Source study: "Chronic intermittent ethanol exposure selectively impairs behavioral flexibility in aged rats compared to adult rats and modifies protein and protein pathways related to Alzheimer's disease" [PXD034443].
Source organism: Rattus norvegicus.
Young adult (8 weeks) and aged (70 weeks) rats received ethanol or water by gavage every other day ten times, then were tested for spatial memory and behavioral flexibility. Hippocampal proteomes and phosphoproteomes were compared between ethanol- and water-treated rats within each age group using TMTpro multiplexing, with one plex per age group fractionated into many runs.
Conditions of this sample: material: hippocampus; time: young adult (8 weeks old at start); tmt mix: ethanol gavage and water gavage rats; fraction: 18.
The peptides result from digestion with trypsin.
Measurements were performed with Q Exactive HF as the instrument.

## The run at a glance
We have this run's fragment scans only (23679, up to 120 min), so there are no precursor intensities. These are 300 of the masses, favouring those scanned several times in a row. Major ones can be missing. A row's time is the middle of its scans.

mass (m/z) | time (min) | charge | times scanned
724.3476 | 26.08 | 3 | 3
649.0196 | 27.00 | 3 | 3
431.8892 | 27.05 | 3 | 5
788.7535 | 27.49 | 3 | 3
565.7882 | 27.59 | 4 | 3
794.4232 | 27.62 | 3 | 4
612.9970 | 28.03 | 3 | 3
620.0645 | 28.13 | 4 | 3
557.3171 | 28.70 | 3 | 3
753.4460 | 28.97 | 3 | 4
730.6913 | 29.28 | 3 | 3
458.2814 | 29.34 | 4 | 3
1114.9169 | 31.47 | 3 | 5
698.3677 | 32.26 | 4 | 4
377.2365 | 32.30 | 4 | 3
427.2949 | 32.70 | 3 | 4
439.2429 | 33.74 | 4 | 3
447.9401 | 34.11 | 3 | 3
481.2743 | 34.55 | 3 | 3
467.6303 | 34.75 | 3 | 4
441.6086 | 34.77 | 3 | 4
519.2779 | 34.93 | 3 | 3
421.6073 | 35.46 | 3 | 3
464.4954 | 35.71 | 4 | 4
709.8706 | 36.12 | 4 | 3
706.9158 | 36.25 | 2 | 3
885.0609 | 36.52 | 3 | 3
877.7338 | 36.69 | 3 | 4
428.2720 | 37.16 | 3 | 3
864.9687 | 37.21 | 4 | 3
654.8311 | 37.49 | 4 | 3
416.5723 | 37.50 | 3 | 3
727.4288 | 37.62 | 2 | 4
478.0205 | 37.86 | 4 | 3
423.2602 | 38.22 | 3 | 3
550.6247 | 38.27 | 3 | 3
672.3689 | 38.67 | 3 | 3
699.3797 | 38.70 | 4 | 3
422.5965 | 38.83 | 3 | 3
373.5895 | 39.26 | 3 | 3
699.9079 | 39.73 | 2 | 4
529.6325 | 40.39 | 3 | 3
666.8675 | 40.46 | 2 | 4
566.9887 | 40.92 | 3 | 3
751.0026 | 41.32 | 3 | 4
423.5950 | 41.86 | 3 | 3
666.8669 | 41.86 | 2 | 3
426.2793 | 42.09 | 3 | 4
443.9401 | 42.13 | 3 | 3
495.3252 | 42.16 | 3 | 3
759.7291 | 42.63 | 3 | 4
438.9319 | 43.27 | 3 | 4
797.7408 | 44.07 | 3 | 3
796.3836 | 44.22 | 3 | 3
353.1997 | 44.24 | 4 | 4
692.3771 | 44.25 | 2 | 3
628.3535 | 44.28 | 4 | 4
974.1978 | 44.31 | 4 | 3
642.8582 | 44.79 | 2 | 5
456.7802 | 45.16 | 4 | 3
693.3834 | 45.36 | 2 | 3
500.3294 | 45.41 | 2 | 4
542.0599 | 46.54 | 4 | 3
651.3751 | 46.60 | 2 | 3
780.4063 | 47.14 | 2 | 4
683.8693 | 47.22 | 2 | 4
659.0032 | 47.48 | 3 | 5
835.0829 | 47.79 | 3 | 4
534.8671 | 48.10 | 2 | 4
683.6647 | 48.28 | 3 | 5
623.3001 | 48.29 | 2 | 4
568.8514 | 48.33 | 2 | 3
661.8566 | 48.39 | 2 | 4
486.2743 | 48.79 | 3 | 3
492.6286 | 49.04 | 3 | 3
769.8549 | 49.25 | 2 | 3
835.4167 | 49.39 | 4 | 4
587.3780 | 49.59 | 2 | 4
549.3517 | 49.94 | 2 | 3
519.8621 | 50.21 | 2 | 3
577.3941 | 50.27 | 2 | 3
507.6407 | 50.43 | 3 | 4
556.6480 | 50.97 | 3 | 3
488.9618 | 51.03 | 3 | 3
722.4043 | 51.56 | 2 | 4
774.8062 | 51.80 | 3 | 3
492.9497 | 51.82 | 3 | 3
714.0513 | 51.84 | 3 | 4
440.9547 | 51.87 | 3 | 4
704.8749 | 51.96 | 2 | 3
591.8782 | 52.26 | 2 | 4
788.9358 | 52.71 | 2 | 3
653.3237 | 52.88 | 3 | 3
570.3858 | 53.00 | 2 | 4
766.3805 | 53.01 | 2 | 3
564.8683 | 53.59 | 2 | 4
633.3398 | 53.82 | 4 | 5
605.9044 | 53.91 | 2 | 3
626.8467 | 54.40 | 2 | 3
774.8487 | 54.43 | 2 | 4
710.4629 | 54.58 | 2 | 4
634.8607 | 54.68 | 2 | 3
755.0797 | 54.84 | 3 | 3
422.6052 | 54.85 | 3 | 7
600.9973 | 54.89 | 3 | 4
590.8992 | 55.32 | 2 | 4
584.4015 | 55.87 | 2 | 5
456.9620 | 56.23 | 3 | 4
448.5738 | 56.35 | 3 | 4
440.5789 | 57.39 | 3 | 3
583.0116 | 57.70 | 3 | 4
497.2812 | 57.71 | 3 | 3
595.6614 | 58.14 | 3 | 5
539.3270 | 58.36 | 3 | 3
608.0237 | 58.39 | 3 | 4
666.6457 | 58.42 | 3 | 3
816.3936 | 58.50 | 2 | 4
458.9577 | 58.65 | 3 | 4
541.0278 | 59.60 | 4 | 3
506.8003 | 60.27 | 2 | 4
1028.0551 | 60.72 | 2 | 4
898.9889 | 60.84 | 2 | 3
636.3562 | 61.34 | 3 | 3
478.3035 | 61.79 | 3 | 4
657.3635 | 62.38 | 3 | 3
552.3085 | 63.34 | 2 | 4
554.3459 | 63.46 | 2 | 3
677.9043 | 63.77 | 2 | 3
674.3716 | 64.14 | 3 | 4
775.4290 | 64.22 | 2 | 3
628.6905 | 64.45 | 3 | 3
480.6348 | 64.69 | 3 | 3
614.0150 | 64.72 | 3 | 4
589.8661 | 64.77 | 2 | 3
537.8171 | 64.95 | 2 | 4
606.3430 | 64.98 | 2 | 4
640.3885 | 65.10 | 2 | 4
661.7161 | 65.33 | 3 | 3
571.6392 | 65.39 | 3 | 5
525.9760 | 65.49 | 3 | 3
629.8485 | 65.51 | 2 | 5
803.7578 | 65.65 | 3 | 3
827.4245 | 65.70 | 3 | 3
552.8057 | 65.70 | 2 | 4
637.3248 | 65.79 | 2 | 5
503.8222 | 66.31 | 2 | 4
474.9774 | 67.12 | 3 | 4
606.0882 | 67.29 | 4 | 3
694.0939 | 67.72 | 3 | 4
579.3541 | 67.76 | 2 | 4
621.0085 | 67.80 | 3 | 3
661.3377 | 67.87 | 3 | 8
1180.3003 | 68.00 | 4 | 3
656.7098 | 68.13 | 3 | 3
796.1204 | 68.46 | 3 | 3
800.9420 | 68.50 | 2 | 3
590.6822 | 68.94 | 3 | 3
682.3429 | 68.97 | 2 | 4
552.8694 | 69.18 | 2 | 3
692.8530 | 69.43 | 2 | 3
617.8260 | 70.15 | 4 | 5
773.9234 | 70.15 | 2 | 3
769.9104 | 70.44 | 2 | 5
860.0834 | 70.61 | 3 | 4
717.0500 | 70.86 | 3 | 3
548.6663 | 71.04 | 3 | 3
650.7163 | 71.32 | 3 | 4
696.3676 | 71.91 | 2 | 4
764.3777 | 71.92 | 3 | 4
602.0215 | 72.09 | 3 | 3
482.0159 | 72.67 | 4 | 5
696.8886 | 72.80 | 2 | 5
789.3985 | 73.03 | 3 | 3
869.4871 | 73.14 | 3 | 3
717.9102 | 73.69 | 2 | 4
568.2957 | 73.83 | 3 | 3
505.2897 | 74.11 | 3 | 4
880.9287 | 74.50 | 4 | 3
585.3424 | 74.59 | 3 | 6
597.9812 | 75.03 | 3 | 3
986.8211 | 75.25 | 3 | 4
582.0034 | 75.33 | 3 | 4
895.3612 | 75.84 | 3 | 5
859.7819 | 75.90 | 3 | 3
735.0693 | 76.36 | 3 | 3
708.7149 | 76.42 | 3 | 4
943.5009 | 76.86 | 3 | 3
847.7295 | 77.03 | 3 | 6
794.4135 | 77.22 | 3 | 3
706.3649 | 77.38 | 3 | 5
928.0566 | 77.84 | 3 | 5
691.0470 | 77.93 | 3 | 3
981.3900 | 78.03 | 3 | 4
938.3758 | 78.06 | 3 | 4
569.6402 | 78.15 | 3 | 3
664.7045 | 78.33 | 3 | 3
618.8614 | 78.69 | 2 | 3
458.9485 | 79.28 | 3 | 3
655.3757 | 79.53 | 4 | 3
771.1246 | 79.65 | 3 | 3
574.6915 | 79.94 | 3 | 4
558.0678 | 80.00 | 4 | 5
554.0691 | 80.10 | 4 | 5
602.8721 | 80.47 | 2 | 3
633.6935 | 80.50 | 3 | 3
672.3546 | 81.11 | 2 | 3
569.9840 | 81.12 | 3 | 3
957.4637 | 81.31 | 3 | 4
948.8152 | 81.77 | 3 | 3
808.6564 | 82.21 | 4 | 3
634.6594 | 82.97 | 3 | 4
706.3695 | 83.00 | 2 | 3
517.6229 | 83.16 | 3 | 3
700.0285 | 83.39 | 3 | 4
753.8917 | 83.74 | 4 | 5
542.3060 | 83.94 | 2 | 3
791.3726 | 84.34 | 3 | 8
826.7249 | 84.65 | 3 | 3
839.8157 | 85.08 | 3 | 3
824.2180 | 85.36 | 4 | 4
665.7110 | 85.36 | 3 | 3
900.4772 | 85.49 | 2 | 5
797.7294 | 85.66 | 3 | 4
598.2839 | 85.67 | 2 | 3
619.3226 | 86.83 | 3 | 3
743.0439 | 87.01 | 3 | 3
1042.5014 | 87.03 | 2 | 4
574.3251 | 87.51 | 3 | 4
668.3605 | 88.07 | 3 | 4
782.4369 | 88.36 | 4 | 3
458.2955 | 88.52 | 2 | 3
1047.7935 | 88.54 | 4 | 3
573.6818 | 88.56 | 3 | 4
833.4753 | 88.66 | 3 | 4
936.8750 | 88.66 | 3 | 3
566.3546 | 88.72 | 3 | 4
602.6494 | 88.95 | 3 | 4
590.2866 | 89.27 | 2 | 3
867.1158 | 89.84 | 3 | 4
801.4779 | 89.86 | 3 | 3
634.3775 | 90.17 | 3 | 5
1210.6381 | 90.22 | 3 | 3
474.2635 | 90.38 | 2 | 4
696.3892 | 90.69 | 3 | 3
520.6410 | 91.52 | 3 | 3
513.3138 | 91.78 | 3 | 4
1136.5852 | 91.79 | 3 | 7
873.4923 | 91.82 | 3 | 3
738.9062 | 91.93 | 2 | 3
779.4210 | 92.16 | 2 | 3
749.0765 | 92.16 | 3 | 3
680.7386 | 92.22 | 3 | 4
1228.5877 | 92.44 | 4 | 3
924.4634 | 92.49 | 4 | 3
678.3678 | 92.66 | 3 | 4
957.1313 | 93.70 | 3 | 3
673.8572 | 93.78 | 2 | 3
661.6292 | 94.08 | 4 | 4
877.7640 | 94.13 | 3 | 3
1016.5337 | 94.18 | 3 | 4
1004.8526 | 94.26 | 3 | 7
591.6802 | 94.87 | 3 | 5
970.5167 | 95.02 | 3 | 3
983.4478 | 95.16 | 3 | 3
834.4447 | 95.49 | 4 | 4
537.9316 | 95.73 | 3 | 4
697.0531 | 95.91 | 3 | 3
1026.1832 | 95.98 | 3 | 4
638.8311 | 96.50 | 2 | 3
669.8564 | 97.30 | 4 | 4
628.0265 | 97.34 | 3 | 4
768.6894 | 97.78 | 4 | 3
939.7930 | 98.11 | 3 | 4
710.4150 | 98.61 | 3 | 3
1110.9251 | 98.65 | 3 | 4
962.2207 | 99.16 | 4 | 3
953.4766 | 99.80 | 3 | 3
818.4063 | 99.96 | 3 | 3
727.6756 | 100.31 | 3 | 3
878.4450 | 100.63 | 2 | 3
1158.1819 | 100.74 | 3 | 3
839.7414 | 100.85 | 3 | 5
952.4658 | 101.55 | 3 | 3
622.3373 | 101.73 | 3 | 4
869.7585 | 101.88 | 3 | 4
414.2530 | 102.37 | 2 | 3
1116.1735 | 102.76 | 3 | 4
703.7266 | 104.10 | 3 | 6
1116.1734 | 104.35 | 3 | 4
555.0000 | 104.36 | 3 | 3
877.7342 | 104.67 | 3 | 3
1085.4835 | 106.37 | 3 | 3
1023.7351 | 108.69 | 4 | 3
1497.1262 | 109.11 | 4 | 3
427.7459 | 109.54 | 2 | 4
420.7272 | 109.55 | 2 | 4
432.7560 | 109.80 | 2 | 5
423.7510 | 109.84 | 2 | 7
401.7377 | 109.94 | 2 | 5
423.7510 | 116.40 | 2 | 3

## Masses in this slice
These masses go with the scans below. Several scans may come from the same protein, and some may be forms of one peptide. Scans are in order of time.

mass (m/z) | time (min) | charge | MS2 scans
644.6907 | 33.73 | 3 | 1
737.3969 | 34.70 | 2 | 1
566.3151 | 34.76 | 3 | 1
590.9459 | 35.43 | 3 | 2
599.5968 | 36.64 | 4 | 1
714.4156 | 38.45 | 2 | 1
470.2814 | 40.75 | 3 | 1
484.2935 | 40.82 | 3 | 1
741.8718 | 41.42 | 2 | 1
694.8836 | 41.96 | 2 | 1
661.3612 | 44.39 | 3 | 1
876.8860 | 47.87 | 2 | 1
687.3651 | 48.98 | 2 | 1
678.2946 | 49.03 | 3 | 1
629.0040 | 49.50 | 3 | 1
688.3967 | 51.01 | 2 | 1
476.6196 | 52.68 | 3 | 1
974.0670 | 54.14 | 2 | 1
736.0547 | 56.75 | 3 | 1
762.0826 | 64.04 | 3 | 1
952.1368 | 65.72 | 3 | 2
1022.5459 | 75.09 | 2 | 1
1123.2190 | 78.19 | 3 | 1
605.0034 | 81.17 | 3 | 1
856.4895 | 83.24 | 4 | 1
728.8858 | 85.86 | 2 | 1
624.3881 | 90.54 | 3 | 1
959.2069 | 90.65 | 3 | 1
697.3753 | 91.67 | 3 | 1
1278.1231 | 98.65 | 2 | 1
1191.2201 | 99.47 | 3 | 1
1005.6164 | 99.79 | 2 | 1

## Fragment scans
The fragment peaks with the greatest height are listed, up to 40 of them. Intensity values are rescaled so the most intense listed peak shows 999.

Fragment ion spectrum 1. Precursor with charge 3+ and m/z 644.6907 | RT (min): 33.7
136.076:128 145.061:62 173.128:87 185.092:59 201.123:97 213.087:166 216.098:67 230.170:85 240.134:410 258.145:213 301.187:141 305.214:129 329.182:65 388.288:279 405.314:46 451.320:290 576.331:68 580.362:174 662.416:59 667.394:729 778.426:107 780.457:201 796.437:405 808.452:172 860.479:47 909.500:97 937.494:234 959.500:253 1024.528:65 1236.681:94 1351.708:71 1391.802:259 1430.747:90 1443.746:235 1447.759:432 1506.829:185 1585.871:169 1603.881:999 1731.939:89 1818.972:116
ID: ISGAPDK[TMTpro]YESEK[TMTpro]
Estimated probability: 0.99
Assignments:
immonium Y	136.08
internal-SG	145.06
a2	173.13
internal-PD-CO	185.09
b2	201.12
internal-PD	213.09
internal-SGA	216.10
b3-H2O	240.13
b3	258.15
a4	301.19
tag ion	305.21
b4	329.18
y1	451.32
y2	580.36
y3	667.39
y4-H2O	778.43
y4	796.44
internal-PDK[TMTpro]Y	808.45
internal-PDK[TMTpro]YE	937.49
y5	959.50
internal-PDK[TMTpro]YES	1024.53
y6	1391.80
y7	1506.83
y8-H2O	1585.87
y8	1603.88
y10	1731.94
y11	1818.97

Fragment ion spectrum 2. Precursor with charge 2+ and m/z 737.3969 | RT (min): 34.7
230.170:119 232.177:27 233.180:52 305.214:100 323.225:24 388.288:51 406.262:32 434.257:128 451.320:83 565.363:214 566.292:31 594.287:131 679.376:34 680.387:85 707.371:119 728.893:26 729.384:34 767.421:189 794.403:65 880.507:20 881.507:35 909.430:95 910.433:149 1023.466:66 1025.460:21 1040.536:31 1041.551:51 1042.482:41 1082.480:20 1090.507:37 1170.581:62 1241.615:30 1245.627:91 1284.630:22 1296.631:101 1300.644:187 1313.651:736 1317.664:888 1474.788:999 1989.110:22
ID: [TMTpro]-EC[Carbamidomethyl]ISDNK[TMTpro]
Estimated probability: 0.99
Assignments:
tag ion	305.21
a1	406.26
b1	434.26
y1	451.32
y2	565.36
a2	566.29
b2	594.29
a3	679.38
y3	680.39
b3	707.37
y4	767.42
b4	794.40
y5	880.51
b5	909.43
b6	1023.47
y6	1040.54

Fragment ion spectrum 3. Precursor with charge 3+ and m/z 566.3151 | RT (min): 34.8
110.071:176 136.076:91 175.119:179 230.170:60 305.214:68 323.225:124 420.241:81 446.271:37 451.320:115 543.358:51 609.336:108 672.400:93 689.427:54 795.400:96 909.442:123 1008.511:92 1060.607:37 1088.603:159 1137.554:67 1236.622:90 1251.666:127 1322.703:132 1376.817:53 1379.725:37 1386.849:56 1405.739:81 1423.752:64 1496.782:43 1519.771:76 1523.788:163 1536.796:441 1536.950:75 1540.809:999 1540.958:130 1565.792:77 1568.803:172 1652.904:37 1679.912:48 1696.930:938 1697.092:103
ID: [TMTpro]-RVEVNGEYATVR
Estimated probability: 0.99
Assignments:
immonium Y	136.08
y1	175.12
tag ion	305.21
y4	446.27
b2-NH3	543.36
y5	609.34
b3-NH3	672.40
b3	689.43
y7	795.40
y8	909.44
y9	1008.51
a7	1060.61
b7	1088.60
y10	1137.55
y11	1236.62
b8	1251.67
b9	1322.70
b10-H2O	1405.74
b10	1423.75
parent	1696.93

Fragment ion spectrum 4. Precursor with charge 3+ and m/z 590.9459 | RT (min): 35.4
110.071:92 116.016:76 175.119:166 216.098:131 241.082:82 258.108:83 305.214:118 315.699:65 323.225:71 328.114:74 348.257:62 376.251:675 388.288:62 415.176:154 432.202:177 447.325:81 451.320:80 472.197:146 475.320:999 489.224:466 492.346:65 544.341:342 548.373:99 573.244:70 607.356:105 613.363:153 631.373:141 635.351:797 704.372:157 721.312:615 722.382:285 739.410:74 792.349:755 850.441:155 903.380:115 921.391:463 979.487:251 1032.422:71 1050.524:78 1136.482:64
ID: [TMTpro]-AVC[Carbamidomethyl]SQEAMTGPC[Carbamidomethyl]R
Estimated probability: 0.99
Assignments:
y1	175.12
internal-SQ	216.10
internal-QE	258.11
tag ion	305.21
a1	348.26
b1	376.25
y3-NH3	415.18
y3	432.20
a2	447.33
y4-NH3	472.20
b2	475.32
y4	489.22
y5-NH3	573.24
a3	607.36
b3	635.35
b4-H2O	704.37
y6	721.31
b4	722.38
y7	792.35
b5	850.44
y8-H2O	903.38
y8	921.39
b6	979.49
y9-NH3	1032.42
b7	1050.52
y10	1136.48

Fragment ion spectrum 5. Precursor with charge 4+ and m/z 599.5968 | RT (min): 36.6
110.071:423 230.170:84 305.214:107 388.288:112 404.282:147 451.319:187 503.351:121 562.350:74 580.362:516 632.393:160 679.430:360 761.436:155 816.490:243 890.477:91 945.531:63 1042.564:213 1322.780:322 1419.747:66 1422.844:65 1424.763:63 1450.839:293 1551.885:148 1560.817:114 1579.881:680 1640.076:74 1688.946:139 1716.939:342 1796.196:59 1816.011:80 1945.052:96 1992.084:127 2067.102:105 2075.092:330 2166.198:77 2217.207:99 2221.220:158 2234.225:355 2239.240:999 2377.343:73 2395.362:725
ID: [TMTpro]-VVEEEK[TMTpro]QEHVEK[TMTpro]
Estimated probability: 0.99
Assignments:
immonium H	110.07
tag ion	305.21
b1	404.28
y1	451.32
b2	503.35
y2-H2O	562.35
y2	580.36
b3	632.39
y3	679.43
b4	761.44
y4	816.49
b5	890.48
y5	945.53
b6	1322.78
a7	1422.84
b7	1450.84
a8	1551.89
b8	1579.88
a9	1688.95
b9	1716.94
b10	1816.01
b11	1945.05
y11	1992.08
parent	2395.36

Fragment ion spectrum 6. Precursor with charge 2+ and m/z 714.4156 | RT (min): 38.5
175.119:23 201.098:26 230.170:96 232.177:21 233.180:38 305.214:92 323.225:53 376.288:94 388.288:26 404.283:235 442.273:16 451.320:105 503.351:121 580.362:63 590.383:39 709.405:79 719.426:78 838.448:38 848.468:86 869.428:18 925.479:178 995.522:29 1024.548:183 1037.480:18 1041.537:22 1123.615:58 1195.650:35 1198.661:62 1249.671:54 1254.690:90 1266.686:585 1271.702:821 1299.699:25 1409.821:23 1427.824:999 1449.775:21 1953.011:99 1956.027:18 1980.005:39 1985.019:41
ID: [TMTpro]-VVSEEEK[TMTpro]
Estimated probability: 0.99
Assignments:
tag ion	305.21
a1	376.29
b1	404.28
y1	451.32
b2	503.35
y2	580.36
b3	590.38
y3	709.41
b4	719.43
y4	838.45
b5	848.47
y5	925.48
y6	1024.55
parent	1427.82

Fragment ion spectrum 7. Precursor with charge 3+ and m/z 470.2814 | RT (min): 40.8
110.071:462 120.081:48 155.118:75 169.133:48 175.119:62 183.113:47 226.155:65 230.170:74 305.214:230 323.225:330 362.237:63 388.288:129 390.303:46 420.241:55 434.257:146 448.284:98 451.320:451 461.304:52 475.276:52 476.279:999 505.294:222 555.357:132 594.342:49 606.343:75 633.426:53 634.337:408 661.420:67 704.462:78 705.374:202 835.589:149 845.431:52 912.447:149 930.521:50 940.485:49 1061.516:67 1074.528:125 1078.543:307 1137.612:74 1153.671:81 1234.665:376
ID: [TMTpro]-EAEAAS[Dehydrated]IK[TMTpro]
Estimated probability: 0.85
Assignments:
tag ion	305.21
b1	434.26
y1	451.32
b2	505.29
a3	606.34
y3	633.43
b3	634.34
y4	704.46
b4	705.37
b6	845.43

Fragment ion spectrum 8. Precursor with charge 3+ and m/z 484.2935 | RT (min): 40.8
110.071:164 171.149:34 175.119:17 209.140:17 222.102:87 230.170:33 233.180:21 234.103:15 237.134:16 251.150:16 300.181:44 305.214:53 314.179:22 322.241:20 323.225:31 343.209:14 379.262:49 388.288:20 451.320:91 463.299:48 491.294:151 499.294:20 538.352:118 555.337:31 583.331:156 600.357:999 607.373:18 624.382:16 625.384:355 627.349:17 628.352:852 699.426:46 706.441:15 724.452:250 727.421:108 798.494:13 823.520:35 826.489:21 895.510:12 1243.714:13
ID: [TMTpro]-WHVVSSK[TMTpro]
Estimated probability: 0.99
Assignments:
immonium H	110.07
internal-HV-CO	209.14
internal-HV	237.13
tag ion	305.21
y1	451.32
a1	463.30
b1	491.29
y2	538.35
a2	600.36
y3-H2O	607.37
y3	625.38
b2	628.35
a3	699.43
y4-H2O	706.44
y4	724.45
b3	727.42
a4	798.49
y5	823.52
b4	826.49
b5-H2O	895.51

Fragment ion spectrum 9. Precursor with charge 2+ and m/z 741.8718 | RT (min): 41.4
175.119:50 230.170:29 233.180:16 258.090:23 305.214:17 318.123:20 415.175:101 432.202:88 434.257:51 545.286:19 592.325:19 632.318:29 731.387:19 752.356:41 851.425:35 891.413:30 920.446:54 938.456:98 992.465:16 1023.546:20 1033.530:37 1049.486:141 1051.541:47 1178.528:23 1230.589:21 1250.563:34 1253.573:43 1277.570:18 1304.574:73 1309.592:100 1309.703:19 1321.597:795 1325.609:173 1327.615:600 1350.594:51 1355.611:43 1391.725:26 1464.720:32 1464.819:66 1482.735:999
ID: [TMTpro]-EGTC[Carbamidomethyl]VSIPC[Carbamidomethyl]R
Estimated probability: 0.99
Assignments:
y1	175.12
tag ion	305.21
y2-NH3	318.12
y3-NH3	415.18
y3	432.20
b1	434.26
y4	545.29
b3	592.33
y5	632.32
y6	731.39
b4	752.36
b5	851.43
y7	891.41
b6-H2O	920.45
b6	938.46
y8	992.47
a7	1023.55
b7-H2O	1033.53
y9	1049.49
b7	1051.54
parent	1482.74

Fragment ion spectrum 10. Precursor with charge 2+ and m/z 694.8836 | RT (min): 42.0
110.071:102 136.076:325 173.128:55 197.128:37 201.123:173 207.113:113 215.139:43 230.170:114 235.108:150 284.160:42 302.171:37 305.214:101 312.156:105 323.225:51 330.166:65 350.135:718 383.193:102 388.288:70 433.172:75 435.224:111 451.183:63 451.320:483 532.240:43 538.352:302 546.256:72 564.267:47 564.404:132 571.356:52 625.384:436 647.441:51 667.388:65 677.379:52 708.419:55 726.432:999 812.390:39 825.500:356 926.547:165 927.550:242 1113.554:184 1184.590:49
ID: YADITVTSSK[TMTpro]
Estimated probability: 0.99
Assignments:
immonium Y	136.08
internal-TV-CO	173.13
internal-IT-H2O	197.13
internal-TV	201.12
a2	207.11
internal-IT	215.14
b2	235.11
internal-TVT-H2O	284.16
internal-TVT	302.17
tag ion	305.21
internal-DIT-H2O	312.16
internal-DIT	330.17
b3	350.14
y1	451.32
y2	538.35
b5-H2O	546.26
b5	564.27
y3	625.38
y4-H2O	708.42
y4	726.43
y5	825.50
y6	926.55

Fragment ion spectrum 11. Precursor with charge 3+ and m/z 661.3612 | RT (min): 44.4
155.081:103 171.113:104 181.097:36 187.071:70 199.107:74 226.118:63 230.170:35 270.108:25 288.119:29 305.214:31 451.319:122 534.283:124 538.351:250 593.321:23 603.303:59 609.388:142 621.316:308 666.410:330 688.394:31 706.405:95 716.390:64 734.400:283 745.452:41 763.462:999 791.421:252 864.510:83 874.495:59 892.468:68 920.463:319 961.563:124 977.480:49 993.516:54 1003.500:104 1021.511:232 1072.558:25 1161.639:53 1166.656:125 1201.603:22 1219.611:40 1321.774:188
ID: [TMTpro]-GGDSIGETPTPGASK[TMTpro]
Estimated probability: 0.99
Assignments:
internal-PG	155.08
internal-IG	171.11
internal-TP-H2O	181.10
internal-GE	187.07
internal-TP	199.11
internal-PGA	226.12
internal-GET-H2O	270.11
internal-GET	288.12
tag ion	305.21
y1	451.32
b3	534.28
y2	538.35
a4	593.32
b4-H2O	603.30
y3	609.39
b4	621.32
y4	666.41
a5	706.41
b5-H2O	716.39
b5	734.40
y5-H2O	745.45
y5	763.46
b6	791.42
y6	864.51
a7	892.47
b7	920.46
y7	961.56
a8	993.52
b8-H2O	1003.50
b8	1021.51
b10-H2O	1201.60
b10	1219.61

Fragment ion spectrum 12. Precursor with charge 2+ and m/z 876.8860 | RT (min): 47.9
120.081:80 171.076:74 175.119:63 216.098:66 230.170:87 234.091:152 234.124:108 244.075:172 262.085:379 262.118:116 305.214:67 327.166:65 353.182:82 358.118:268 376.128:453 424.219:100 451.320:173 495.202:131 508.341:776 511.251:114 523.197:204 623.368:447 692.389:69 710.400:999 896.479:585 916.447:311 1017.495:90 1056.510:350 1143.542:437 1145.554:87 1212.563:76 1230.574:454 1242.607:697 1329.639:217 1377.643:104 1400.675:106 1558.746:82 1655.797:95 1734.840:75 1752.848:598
ID: C[Carbamidomethyl]TNFSSC[Carbamidomethyl]WSDGK[TMTpro]
Estimated probability: 0.99
Assignments:
immonium F	120.08
internal-TN	216.10
a2	234.09
internal-NF-CO	234.12
b2-H2O	244.08
b2	262.09
internal-NF	262.12
tag ion	305.21
b3-H2O	358.12
b3	376.13
y1	451.32
a4	495.20
y2	508.34
b4	523.20
y3	623.37
y4-H2O	692.39
y4	710.40
y5	896.48
y6	1056.51
y7	1143.54
y8-H2O	1212.56
y8	1230.57
y9	1377.64

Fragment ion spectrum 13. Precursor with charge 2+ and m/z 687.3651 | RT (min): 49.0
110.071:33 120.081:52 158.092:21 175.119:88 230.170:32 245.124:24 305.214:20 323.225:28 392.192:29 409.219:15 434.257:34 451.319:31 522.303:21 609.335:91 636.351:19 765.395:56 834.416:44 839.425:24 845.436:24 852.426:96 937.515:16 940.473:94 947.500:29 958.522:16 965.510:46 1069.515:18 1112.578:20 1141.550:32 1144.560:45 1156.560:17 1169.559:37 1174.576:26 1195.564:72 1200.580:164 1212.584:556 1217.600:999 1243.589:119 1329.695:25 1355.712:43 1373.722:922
ID: [TMTpro]-ETTESIFSR
Estimated probability: 0.99
Assignments:
immonium F	120.08
y1-NH3	158.09
y1	175.12
y2-NH3	245.12
tag ion	305.21
y3-NH3	392.19
y3	409.22
b1	434.26
y4	522.30
y5	609.34
b3	636.35
b4	765.40
b5-H2O	834.42
y7	839.43
b5	852.43
a6	937.52
y8	940.47
b6-H2O	947.50
b6	965.51
b7	1112.58
parent	1373.72

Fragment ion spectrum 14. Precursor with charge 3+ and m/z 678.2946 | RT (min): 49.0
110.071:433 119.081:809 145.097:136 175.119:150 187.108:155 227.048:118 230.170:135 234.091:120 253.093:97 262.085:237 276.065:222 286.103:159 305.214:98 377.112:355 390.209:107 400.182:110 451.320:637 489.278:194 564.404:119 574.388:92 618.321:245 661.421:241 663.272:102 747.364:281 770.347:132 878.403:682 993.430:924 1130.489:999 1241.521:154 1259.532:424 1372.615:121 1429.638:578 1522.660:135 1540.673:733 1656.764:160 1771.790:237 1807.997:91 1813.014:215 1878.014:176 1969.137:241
ID: TC[Carbamidomethyl]DVQGLEHDMEEVNTR
Estimated probability: 0.99
Assignments:
immonium H	110.07
y1	175.12
a2	234.09
internal-HD	253.09
b2	262.09
internal-C[Carbamidomethyl]D	276.07
b3	377.11
y3	390.21
internal-DVQG	400.18
y4	489.28
y5	618.32
y6	747.36
y13-H2O++	770.35
y7	878.40
y8	993.43
y9	1130.49
y10-H2O	1241.52
y10	1259.53
y11	1372.62
y12	1429.64
y13-NH3	1540.67
y14	1656.76
y15	1771.79

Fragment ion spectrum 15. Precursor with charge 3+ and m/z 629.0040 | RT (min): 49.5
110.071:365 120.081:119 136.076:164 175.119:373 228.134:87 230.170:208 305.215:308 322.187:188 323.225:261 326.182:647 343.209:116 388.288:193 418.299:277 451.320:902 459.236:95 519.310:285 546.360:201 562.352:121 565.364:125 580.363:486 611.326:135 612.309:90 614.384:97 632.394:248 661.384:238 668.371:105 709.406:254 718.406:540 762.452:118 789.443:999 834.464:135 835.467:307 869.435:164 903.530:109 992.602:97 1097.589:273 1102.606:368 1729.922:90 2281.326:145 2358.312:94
ID: [TMTpro]-IQN[Deamidated]GALNC[Carbamidomethyl]EEK[TMTpro]
Estimated probability: 0.99
Assignments:
internal-LN	228.13
tag ion	305.22
b1	418.30
y1	451.32
b2	546.36
y2-H2O	562.35
y2	580.36
b3	661.38
y3	709.41
b4	718.41
b5	789.44
y4	869.44

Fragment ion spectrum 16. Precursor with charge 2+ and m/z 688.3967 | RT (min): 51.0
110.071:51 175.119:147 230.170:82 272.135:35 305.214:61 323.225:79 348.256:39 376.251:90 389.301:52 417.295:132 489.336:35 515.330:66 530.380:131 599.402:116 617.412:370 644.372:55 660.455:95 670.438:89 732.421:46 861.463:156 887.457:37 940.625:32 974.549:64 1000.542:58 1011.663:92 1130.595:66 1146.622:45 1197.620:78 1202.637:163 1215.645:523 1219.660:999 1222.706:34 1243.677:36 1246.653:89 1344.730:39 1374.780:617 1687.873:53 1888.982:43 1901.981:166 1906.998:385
ID: [TMTpro]-ALNEEIINR
Estimated probability: 0.90
Assignments:
y1	175.12
y2-NH3	272.14
tag ion	305.21
a1	348.26
b1	376.25
b2	489.34
y4	515.33
y5	644.37
b4	732.42
b5	861.46
y7	887.46
b6	974.55
y8	1000.54

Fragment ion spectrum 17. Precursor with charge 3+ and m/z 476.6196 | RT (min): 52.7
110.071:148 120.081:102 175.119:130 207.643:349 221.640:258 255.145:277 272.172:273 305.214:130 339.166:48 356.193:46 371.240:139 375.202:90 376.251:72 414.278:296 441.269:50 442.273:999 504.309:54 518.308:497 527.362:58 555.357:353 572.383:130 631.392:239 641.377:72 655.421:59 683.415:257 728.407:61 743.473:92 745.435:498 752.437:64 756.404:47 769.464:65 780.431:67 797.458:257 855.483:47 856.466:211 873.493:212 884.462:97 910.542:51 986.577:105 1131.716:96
ID: [TMTpro]-HLQNLFVPR
Estimated probability: 0.99
Assignments:
immonium H	110.07
immonium F	120.08
y1	175.12
b1++	221.64
y2-NH3	255.15
y2	272.17
tag ion	305.21
internal-LQN	356.19
y3	371.24
internal-NLF	375.20
a1	414.28
b1	442.27
y4	518.31
a2	527.36
b2	555.36
y5	631.39
a3	655.42
b3	683.42
y6-NH3	728.41
y6	745.44
a4	769.46
b4-NH3	780.43
b4	797.46
y7-NH3	856.47
y7	873.49
b5	910.54
y8	986.58

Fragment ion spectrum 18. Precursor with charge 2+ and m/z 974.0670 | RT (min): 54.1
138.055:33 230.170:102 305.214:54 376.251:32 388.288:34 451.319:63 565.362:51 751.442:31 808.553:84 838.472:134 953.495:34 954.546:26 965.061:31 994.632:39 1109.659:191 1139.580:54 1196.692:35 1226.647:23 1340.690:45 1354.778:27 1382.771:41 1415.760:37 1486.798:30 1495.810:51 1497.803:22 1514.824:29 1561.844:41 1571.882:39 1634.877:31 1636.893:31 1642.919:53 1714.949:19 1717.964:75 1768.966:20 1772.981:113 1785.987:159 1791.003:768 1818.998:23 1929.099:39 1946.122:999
ID: [TMTpro]-AK[TMTpro]WDSWNK[TMTpro]
Estimated probability: 0.99
Assignments:
tag ion	305.21
b1	376.25
y1	451.32
y2	565.36
y3	751.44
b2	808.55
y4	838.47
y5	953.50
parent-H2O++	965.06
b3	994.63
b4	1109.66
y6	1139.58
b5	1196.69
a6	1354.78
b6	1382.77
y7	1571.88

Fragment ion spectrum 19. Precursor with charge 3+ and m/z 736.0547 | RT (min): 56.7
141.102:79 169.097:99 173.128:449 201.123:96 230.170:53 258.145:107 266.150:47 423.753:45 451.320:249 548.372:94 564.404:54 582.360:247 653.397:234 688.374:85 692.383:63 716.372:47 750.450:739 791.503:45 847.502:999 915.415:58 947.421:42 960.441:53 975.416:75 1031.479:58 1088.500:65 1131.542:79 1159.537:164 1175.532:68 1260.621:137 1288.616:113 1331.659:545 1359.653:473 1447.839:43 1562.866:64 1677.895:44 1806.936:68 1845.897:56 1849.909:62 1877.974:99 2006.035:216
ID: SIGAAEDDRPYLAPPAMK[TMTpro]
Estimated probability: 0.99
Assignments:
internal-AP-CO	141.10
internal-AP	169.10
a2	173.13
b2	201.12
b3	258.15
internal-APP	266.15
y1	451.32
y2	582.36
y3	653.40
y4	750.45
y5	847.50
b9	915.42
b11	1175.53
a12	1260.62
b12	1288.62
a13	1331.66
b13	1359.65
y10	1447.84
y11	1562.87
y12	1677.90
y13	1806.94
y14	1877.97
y16	2006.04

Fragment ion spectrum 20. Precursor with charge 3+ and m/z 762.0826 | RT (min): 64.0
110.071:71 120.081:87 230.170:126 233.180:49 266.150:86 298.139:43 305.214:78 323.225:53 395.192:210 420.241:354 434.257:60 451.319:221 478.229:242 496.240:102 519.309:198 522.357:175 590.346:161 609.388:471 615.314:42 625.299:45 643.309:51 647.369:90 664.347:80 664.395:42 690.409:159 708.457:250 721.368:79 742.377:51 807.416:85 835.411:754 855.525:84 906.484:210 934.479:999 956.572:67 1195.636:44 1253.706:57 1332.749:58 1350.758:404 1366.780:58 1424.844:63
ID: [TMTpro]-ETEGNVPPAETFVSAK[TMTpro]
Estimated probability: 0.99
Assignments:
immonium F	120.08
internal-PPA	266.15
internal-PAE	298.14
tag ion	305.21
internal-PPAE	395.19
b1	434.26
y1	451.32
internal-PPAET	496.24
y2	522.36
y3	609.39
internal-PPAETF	643.31
b3	664.35
y4	708.46
b4	721.37
a5	807.42
b5	835.41
y5	855.53
a6	906.48
b6	934.48
y6	956.57
y9	1253.71
y10-H2O	1332.75
y10	1350.76

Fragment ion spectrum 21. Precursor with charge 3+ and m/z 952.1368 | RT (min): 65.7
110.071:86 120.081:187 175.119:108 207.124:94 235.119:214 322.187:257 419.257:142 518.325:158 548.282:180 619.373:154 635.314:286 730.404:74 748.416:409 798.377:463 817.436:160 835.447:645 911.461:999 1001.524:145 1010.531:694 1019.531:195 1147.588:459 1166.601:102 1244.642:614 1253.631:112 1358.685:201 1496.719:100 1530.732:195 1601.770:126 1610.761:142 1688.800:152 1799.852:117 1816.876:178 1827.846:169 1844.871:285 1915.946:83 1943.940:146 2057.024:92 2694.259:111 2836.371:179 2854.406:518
ID: [TMTpro]-NVTESPSFSAGDNPHVLYSPEFR
Estimated probability: 0.99
Assignments:
immonium H	110.07
immonium F	120.08
y1	175.12
internal-PH-CO	207.12
internal-PH	235.12
y2	322.19
b1	419.26
b2	518.33
y4	548.28
b3	619.37
y5	635.31
b4-H2O	730.40
b4	748.42
y6	798.38
b5-H2O	817.44
b5	835.45
y7	911.46
b7-H2O	1001.52
y8	1010.53
b7	1019.53
y9	1147.59
b8	1166.60
y10	1244.64
b9	1253.63
y11	1358.69
b12	1496.72
y13	1530.73
y14	1601.77
b13	1610.76
y15	1688.80
a15	1816.88
b15-NH3	1827.85
b15	1844.87
a16	1915.95
b16	1943.94
b17	2057.02
parent	2854.41

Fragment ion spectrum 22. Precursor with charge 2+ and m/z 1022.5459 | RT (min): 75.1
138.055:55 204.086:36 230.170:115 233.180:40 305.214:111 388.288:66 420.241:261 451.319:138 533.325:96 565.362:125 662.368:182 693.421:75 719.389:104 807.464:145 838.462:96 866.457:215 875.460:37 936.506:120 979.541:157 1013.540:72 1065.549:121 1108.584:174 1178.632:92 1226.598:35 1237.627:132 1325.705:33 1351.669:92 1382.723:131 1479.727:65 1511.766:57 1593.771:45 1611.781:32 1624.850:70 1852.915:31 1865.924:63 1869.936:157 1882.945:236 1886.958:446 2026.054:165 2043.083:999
ID: [TMTpro]-DIEGFLEENQNK[TMTpro]
Estimated probability: 0.99
Assignments:
tag ion	305.21
b1	420.24
y1	451.32
b2	533.33
y2	565.36
b3	662.37
y3	693.42
b4	719.39
y4	807.46
a5	838.46
b5	866.46
y5	936.51
b6	979.54
parent-H2O++	1013.54
y6	1065.55
b7	1108.58
y7	1178.63
b8	1237.63
y8	1325.71
b9	1351.67
y9	1382.72
b10	1479.73
y10	1511.77
b11	1593.77
y11	1624.85

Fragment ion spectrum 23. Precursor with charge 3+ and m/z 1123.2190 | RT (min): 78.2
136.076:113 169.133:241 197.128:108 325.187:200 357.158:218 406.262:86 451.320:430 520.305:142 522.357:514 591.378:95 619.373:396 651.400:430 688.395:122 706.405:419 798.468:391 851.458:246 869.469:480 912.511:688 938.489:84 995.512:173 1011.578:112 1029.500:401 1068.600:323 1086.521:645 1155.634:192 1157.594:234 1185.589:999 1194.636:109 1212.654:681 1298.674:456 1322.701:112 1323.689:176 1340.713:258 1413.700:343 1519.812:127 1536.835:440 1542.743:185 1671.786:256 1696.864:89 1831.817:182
ID: [TMTpro]-TNVSYC[Carbamidomethyl]GVLDEEC[Carbamidomethyl]PVQGSGVNFEAK[TMTpro]
Estimated probability: 0.99
Assignments:
immonium Y	136.08
internal-PV-CO	169.13
internal-PV	197.13
internal-PVQ	325.19
internal-C[Carbamidomethyl]PV	357.16
b1	406.26
y1	451.32
b2	520.31
y2	522.36
a3	591.38
b3	619.37
y3	651.40
b4-H2O	688.40
b4	706.41
y4	798.47
b5-H2O	851.46
b5	869.47
y5	912.51
y6	1011.58
b6	1029.50
y7	1068.60
b7	1086.52
y8	1155.63
a8	1157.59
b8	1185.59
y9-H2O	1194.64
y9	1212.65
b9	1298.67
y10-H2O	1322.70
y10-NH3	1323.69
y10	1340.71
b10	1413.70
y12-NH3	1519.81
y12	1536.84
b11	1542.74
b12	1671.79
y13	1696.86
b13	1831.82

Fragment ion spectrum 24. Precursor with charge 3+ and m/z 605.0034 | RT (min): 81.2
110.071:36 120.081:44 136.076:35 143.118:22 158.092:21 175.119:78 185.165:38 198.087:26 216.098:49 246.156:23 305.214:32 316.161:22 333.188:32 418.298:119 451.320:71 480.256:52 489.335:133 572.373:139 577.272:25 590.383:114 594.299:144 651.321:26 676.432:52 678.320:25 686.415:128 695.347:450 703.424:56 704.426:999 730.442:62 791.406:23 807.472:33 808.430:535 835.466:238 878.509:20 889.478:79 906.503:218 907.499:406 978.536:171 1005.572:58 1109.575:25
ID: [TMTpro]-LATNMAVITNFSAR
Estimated probability: 0.99
Assignments:
immonium F	120.08
y1-NH3	158.09
y1	175.12
internal-TN-H2O	198.09
internal-TN	216.10
y2	246.16
tag ion	305.21
y3-NH3	316.16
y3	333.19
b1	418.30
y4	480.26
b2	489.34
b3-H2O	572.37
y5-NH3	577.27
b3	590.38
y5	594.30
a4	676.43
y6-NH3	678.32
b4-H2O	686.42
y6	695.35
b4	704.43
y7-NH3	791.41
a5	807.47
y7	808.43
b5	835.47
a6	878.51
b6-NH3	889.48
b6	906.50
y8	907.50
y9	978.54
b7	1005.57
y10	1109.58

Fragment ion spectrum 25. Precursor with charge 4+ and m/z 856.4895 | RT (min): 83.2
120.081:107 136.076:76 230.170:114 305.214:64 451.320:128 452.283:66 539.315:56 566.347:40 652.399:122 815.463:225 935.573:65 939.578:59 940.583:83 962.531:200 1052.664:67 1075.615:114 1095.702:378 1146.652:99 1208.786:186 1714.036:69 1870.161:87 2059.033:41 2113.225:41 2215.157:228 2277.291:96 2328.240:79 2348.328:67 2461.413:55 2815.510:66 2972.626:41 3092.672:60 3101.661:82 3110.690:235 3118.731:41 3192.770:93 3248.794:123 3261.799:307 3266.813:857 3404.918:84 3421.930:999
ID: [TMTpro]-FSLYFLAYEDK[TMTpro]NDIPK[TMTpro]DK[TMTpro]
Estimated probability: 0.99
Assignments:
immonium F	120.08
immonium Y	136.08
tag ion	305.21
y1	451.32
b1	452.28
b2	539.32
y2	566.35
b3	652.40
b4	815.46
b5	962.53
b6	1075.62
y4	1095.70
b7	1146.65
y5	1208.79
y8	1870.16
b13	2215.16
y11	2277.29
b14	2328.24
y12	2348.33
y13	2461.41
b17	2972.63

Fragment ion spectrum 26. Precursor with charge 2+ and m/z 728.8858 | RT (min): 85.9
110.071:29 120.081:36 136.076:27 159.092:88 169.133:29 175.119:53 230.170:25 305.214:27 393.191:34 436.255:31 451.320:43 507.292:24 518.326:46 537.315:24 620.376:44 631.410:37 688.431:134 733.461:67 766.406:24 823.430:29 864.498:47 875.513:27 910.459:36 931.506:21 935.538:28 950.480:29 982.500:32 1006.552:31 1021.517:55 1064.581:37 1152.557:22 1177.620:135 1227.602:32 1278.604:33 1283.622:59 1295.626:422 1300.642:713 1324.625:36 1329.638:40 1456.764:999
ID: [TMTpro]-MALLMAEMSR
Estimated probability: 0.99
Assignments:
y1	175.12
tag ion	305.21
y3	393.19
b1	436.26
b2	507.29
b3	620.38
b4	733.46
b5	864.50
b6	935.54
y8	950.48
y9	1021.52
b7	1064.58
b8-H2O	1177.62
parent	1456.76
Looks chimeric with: [TMTpro]-AAAIGWMPVASGPMPAPPR [z=3] - b3 518.33, y5 537.32, b4 631.41, b5 688.43

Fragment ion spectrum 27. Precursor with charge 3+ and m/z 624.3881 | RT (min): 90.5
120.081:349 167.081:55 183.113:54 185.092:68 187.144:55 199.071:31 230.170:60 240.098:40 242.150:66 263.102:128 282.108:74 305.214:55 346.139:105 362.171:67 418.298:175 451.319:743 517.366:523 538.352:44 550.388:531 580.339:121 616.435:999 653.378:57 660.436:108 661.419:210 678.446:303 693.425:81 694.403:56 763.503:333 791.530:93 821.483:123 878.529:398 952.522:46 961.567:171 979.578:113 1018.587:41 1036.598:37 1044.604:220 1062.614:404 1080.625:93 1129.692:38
ID: [TMTpro]-LVVFDTTLQVK[TMTpro]
Estimated probability: 0.99
Assignments:
immonium F	120.08
internal-LQ	242.15
internal-FD	263.10
tag ion	305.21
internal-VFD	362.17
b1	418.30
y1	451.32
b2	517.37
y2	550.39
b3	616.44
y3-H2O	660.44
y3-NH3	661.42
y3	678.45
b4	763.50
y4	791.53
b5	878.53
b6-H2O	961.57
b6	979.58
b7-H2O	1062.61
b7	1080.63
Looks chimeric with: [TMTpro]-FQIQMLLNEK[TMTpro] [z=3] - b2 580.34, b3 693.43, y3 694.40, b4 821.48, b5 952.52

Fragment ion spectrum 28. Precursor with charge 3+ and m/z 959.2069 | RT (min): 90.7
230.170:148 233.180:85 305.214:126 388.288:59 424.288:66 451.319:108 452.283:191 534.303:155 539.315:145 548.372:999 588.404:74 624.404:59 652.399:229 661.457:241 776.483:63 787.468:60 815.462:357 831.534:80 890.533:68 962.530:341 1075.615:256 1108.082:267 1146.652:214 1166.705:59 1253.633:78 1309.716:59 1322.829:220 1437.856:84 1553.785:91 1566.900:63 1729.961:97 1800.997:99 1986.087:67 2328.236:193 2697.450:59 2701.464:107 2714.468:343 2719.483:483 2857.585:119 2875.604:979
Against scan 25, this peptide measures about 547.33 Da lighter. Shared peaks include that scan's b2, b3, b4, b5, b6, b7, b14 and y1. Shifted by that mass: scan 25's y4 to 548.37 (y2 here), y5 to 661.46 (y3 here), y8 to 1322.83 (y6 here), y11 to 1729.96 (y9 here), y12 to 1801.00 (y10 here).
ID: [TMTpro]-FSLYFLAYEDK[TMTpro]NDIPK[TMTpro]
Estimated probability: 0.99
Assignments:
tag ion	305.21
a1	424.29
y1	451.32
b1	452.28
b2	539.32
y2	548.37
a3	624.40
b3	652.40
y3	661.46
y4	776.48
a4	787.47
b4	815.46
y5	890.53
b5	962.53
b6	1075.62
b13++	1108.08
b7	1146.65
b8	1309.72
y6	1322.83
y7	1437.86
b10	1553.79
y8	1566.90
y9	1729.96
y10	1801.00
b11	1986.09
b14	2328.24
parent	2875.60

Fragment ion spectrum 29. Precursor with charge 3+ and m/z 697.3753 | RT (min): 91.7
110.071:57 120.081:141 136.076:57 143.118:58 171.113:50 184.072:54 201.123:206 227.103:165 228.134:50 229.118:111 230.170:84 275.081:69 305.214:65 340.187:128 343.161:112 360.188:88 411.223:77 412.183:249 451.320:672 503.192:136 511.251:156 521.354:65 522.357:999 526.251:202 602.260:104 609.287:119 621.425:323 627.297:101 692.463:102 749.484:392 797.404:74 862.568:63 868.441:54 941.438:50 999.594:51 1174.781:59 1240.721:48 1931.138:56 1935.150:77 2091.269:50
ID: DLNC[Carbamidomethyl]VPEIADTLGAVAK[TMTpro]
Estimated probability: 0.99
Assignments:
internal-LG-CO	143.12
internal-LG	171.11
a2	201.12
internal-PE	227.10
internal-LN	228.13
b2	229.12
internal-NC[Carbamidomethyl]	275.08
tag ion	305.21
internal-PEI	340.19
b3	343.16
internal-PEIA	411.22
y1	451.32
b4	503.19
y2	522.36
internal-PEIAD	526.25
b5	602.26
y3	621.43
internal-PEIADT	627.30
y4	692.46
y5	749.48
y6	862.57
b8	941.44

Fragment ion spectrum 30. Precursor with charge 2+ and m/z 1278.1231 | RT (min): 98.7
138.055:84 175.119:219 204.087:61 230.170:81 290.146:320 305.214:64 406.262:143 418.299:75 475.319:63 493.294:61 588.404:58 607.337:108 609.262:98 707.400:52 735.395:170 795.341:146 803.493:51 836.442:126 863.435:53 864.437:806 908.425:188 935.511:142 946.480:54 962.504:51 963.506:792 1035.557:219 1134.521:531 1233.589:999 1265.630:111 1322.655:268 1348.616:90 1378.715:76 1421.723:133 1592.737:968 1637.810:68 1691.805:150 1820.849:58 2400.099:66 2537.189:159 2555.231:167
ID: [TMTpro]-TSNQEVPFDVPELWFGDDR
Estimated probability: 0.99
Assignments:
y1	175.12
y2	290.15
tag ion	305.21
b1	406.26
b2	493.29
b3	607.34
y5	609.26
a4	707.40
b4	735.40
y6	795.34
a5	836.44
b5	864.44
y7	908.43
a6	935.51
b6-NH3	946.48
b6	963.51
y9	1134.52
y10	1233.59
b9	1322.66
y11	1348.62
b10	1421.72
y13	1592.74
y14	1691.81
y15	1820.85
parent	2555.23

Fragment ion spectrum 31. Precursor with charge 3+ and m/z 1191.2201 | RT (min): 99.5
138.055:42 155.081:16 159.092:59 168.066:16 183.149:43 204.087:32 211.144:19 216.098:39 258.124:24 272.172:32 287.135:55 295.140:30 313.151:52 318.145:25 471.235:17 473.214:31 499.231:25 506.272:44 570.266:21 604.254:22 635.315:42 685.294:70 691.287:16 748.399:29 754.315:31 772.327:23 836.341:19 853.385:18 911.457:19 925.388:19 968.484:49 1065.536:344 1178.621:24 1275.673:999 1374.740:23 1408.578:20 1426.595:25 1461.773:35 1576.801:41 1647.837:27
ID: SQAWMSYAGDSELPSQWADSVPLPGYIEAYPR
Estimated probability: 0.99
Assignments:
internal-PG	155.08
immonium W	159.09
internal-LP-CO	183.15
internal-LP	211.14
b2	216.10
internal-AW	258.12
y2	272.17
b3	287.14
internal-PSQ-H2O	295.14
internal-PSQ	313.15
internal-PGY	318.15
b4	473.21
internal-PSQW	499.23
y4	506.27
internal-PSQWA	570.27
b5	604.25
y5	635.32
internal-PSQWAD	685.29
b6	691.29
y6	748.40
b7-H2O	836.34
y7	911.46
b8	925.39
y8	968.48
y9	1065.54
y10	1178.62
y11	1275.67
y12	1374.74
b13-H2O	1408.58
b13	1426.60
y13	1461.77
y14	1576.80
y15	1647.84

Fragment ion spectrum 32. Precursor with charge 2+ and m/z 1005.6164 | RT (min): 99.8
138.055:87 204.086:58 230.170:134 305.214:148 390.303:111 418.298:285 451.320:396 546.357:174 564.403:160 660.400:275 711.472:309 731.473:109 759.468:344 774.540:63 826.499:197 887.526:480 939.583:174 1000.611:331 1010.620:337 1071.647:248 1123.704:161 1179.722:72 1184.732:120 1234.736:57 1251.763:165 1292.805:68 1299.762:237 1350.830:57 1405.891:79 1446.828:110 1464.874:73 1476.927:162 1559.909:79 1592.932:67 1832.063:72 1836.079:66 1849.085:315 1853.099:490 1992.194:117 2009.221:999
ID: [TMTpro]-LQNVQIALDFLK[TMTpro]
Estimated probability: 0.99
Assignments:
tag ion	305.21
a1	390.30
b1	418.30
y1	451.32
b2	546.36
y2	564.40
b3	660.40
y3	711.47
a4	731.47
b4	759.47
y4	826.50
b5	887.53
y5	939.58
b6	1000.61
y6	1010.62
b7	1071.65
y7	1123.70
b8	1184.73
y8-NH3	1234.74
y8	1251.76
b9	1299.76
y9	1350.83
b10	1446.83
y10	1464.87
b11	1559.91
y11	1592.93

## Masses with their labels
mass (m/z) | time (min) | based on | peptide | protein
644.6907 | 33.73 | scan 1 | ISGAPDK[TMTpro]YESEK[TMTpro] | Mag
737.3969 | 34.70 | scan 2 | [TMTpro]-EC[Carbamidomethyl]ISDNK[TMTpro] | Macf1
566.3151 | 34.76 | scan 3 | [TMTpro]-RVEVNGEYATVR | Tbce
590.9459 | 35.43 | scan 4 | [TMTpro]-AVC[Carbamidomethyl]SQEAMTGPC[Carbamidomethyl]R | Aplp2
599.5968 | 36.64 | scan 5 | [TMTpro]-VVEEEK[TMTpro]QEHVEK[TMTpro] | Macf1
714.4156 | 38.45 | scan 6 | [TMTpro]-VVSEEEK[TMTpro] | Ccdc43 (or a close relative)
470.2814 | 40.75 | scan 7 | [TMTpro]-EAEAAS[Dehydrated]IK[TMTpro] | Vcl
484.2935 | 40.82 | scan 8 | [TMTpro]-WHVVSSK[TMTpro] | Macf1
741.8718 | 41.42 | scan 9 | [TMTpro]-EGTC[Carbamidomethyl]VSIPC[Carbamidomethyl]R | Mag
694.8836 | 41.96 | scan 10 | YADITVTSSK[TMTpro] | Macf1
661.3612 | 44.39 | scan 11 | [TMTpro]-GGDSIGETPTPGASK[TMTpro] | Sf3b1
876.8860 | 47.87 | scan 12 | C[Carbamidomethyl]TNFSSC[Carbamidomethyl]WSDGK[TMTpro] | Macf1
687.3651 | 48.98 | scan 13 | [TMTpro]-ETTESIFSR | Macf1
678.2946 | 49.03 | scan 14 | TC[Carbamidomethyl]DVQGLEHDMEEVNTR | Macf1
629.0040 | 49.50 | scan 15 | [TMTpro]-IQN[Deamidated]GALNC[Carbamidomethyl]EEK[TMTpro] | Macf1
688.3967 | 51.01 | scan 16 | [TMTpro]-ALNEEIINR | Macf1
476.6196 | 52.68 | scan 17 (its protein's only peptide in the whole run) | [TMTpro]-HLQNLFVPR | Ralgapb (rests on one peptide)
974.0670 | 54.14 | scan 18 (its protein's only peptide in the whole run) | [TMTpro]-AK[TMTpro]WDSWNK[TMTpro] | Dbi (rests on one peptide)
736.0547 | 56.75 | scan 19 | SIGAAEDDRPYLAPPAMK[TMTpro] | Shank1
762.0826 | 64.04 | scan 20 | [TMTpro]-ETEGNVPPAETFVSAK[TMTpro] | Macf1
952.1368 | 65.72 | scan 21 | [TMTpro]-NVTESPSFSAGDNPHVLYSPEFR | Mag
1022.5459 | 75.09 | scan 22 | [TMTpro]-DIEGFLEENQNK[TMTpro] | Macf1
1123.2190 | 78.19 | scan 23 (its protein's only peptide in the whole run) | [TMTpro]-TNVSYC[Carbamidomethyl]GVLDEEC[Carbamidomethyl]PVQGSGVNFEAK[TMTpro] | Cacnb3 (rests on one peptide)
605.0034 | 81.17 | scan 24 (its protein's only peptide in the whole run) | [TMTpro]-LATNMAVITNFSAR | Vps51 (rests on one peptide)
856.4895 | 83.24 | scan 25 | [TMTpro]-FSLYFLAYEDK[TMTpro]NDIPK[TMTpro]DK[TMTpro] | Glo1
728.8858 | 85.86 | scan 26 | [TMTpro]-MALLMAEMSR | Vcl
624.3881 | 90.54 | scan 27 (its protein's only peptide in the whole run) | [TMTpro]-LVVFDTTLQVK[TMTpro] | Prkag2 (rests on one peptide)
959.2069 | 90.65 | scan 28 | [TMTpro]-FSLYFLAYEDK[TMTpro]NDIPK[TMTpro] | Glo1
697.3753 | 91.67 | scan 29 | DLNC[Carbamidomethyl]VPEIADTLGAVAK[TMTpro] | Prmt5
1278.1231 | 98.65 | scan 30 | [TMTpro]-TSNQEVPFDVPELWFGDDR | Lrpprc
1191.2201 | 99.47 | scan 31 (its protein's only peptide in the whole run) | SQAWMSYAGDSELPSQWADSVPLPGYIEAYPR | RIKEN cDNA D430041D05 gene like (A0A8I6GJS5) (rests on one peptide)
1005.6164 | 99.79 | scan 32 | [TMTpro]-LQNVQIALDFLK[TMTpro] | Macf1

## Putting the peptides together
- Scans 1, 9 and 21: 3 peptides of Myelin-associated glycoprotein (Mag, P07722). These scans cover residues 34-43 and 541-575 of its 626 residues.
- Scans 2, 5, 8, 10, 12, 13, 14, 15, 16, 20, 22 and 32: 12 peptides of Microtubule-actin cross-linking factor 1 (Macf1, D3ZHV2). These scans cover residues 136-147, 216-227, 436-446, 1419-1430, 1612-1623, 2017-2025, 2278-2293, 3241-3257, 3540-3548, 3585-3594, 3971-3977 and 4465-4471 of its 5430 residues.
- Scans 7 and 26: 2 peptides of Vinculin (Vcl, P85972). These scans cover residues 926-935 and 1040-1047 of its 1066 residues.
- Scans 25 and 28: 2 peptides of Lactoylglutathione lyase (Glo1, Q6P7Q4). These scans cover residues 68-85 of its 184 residues.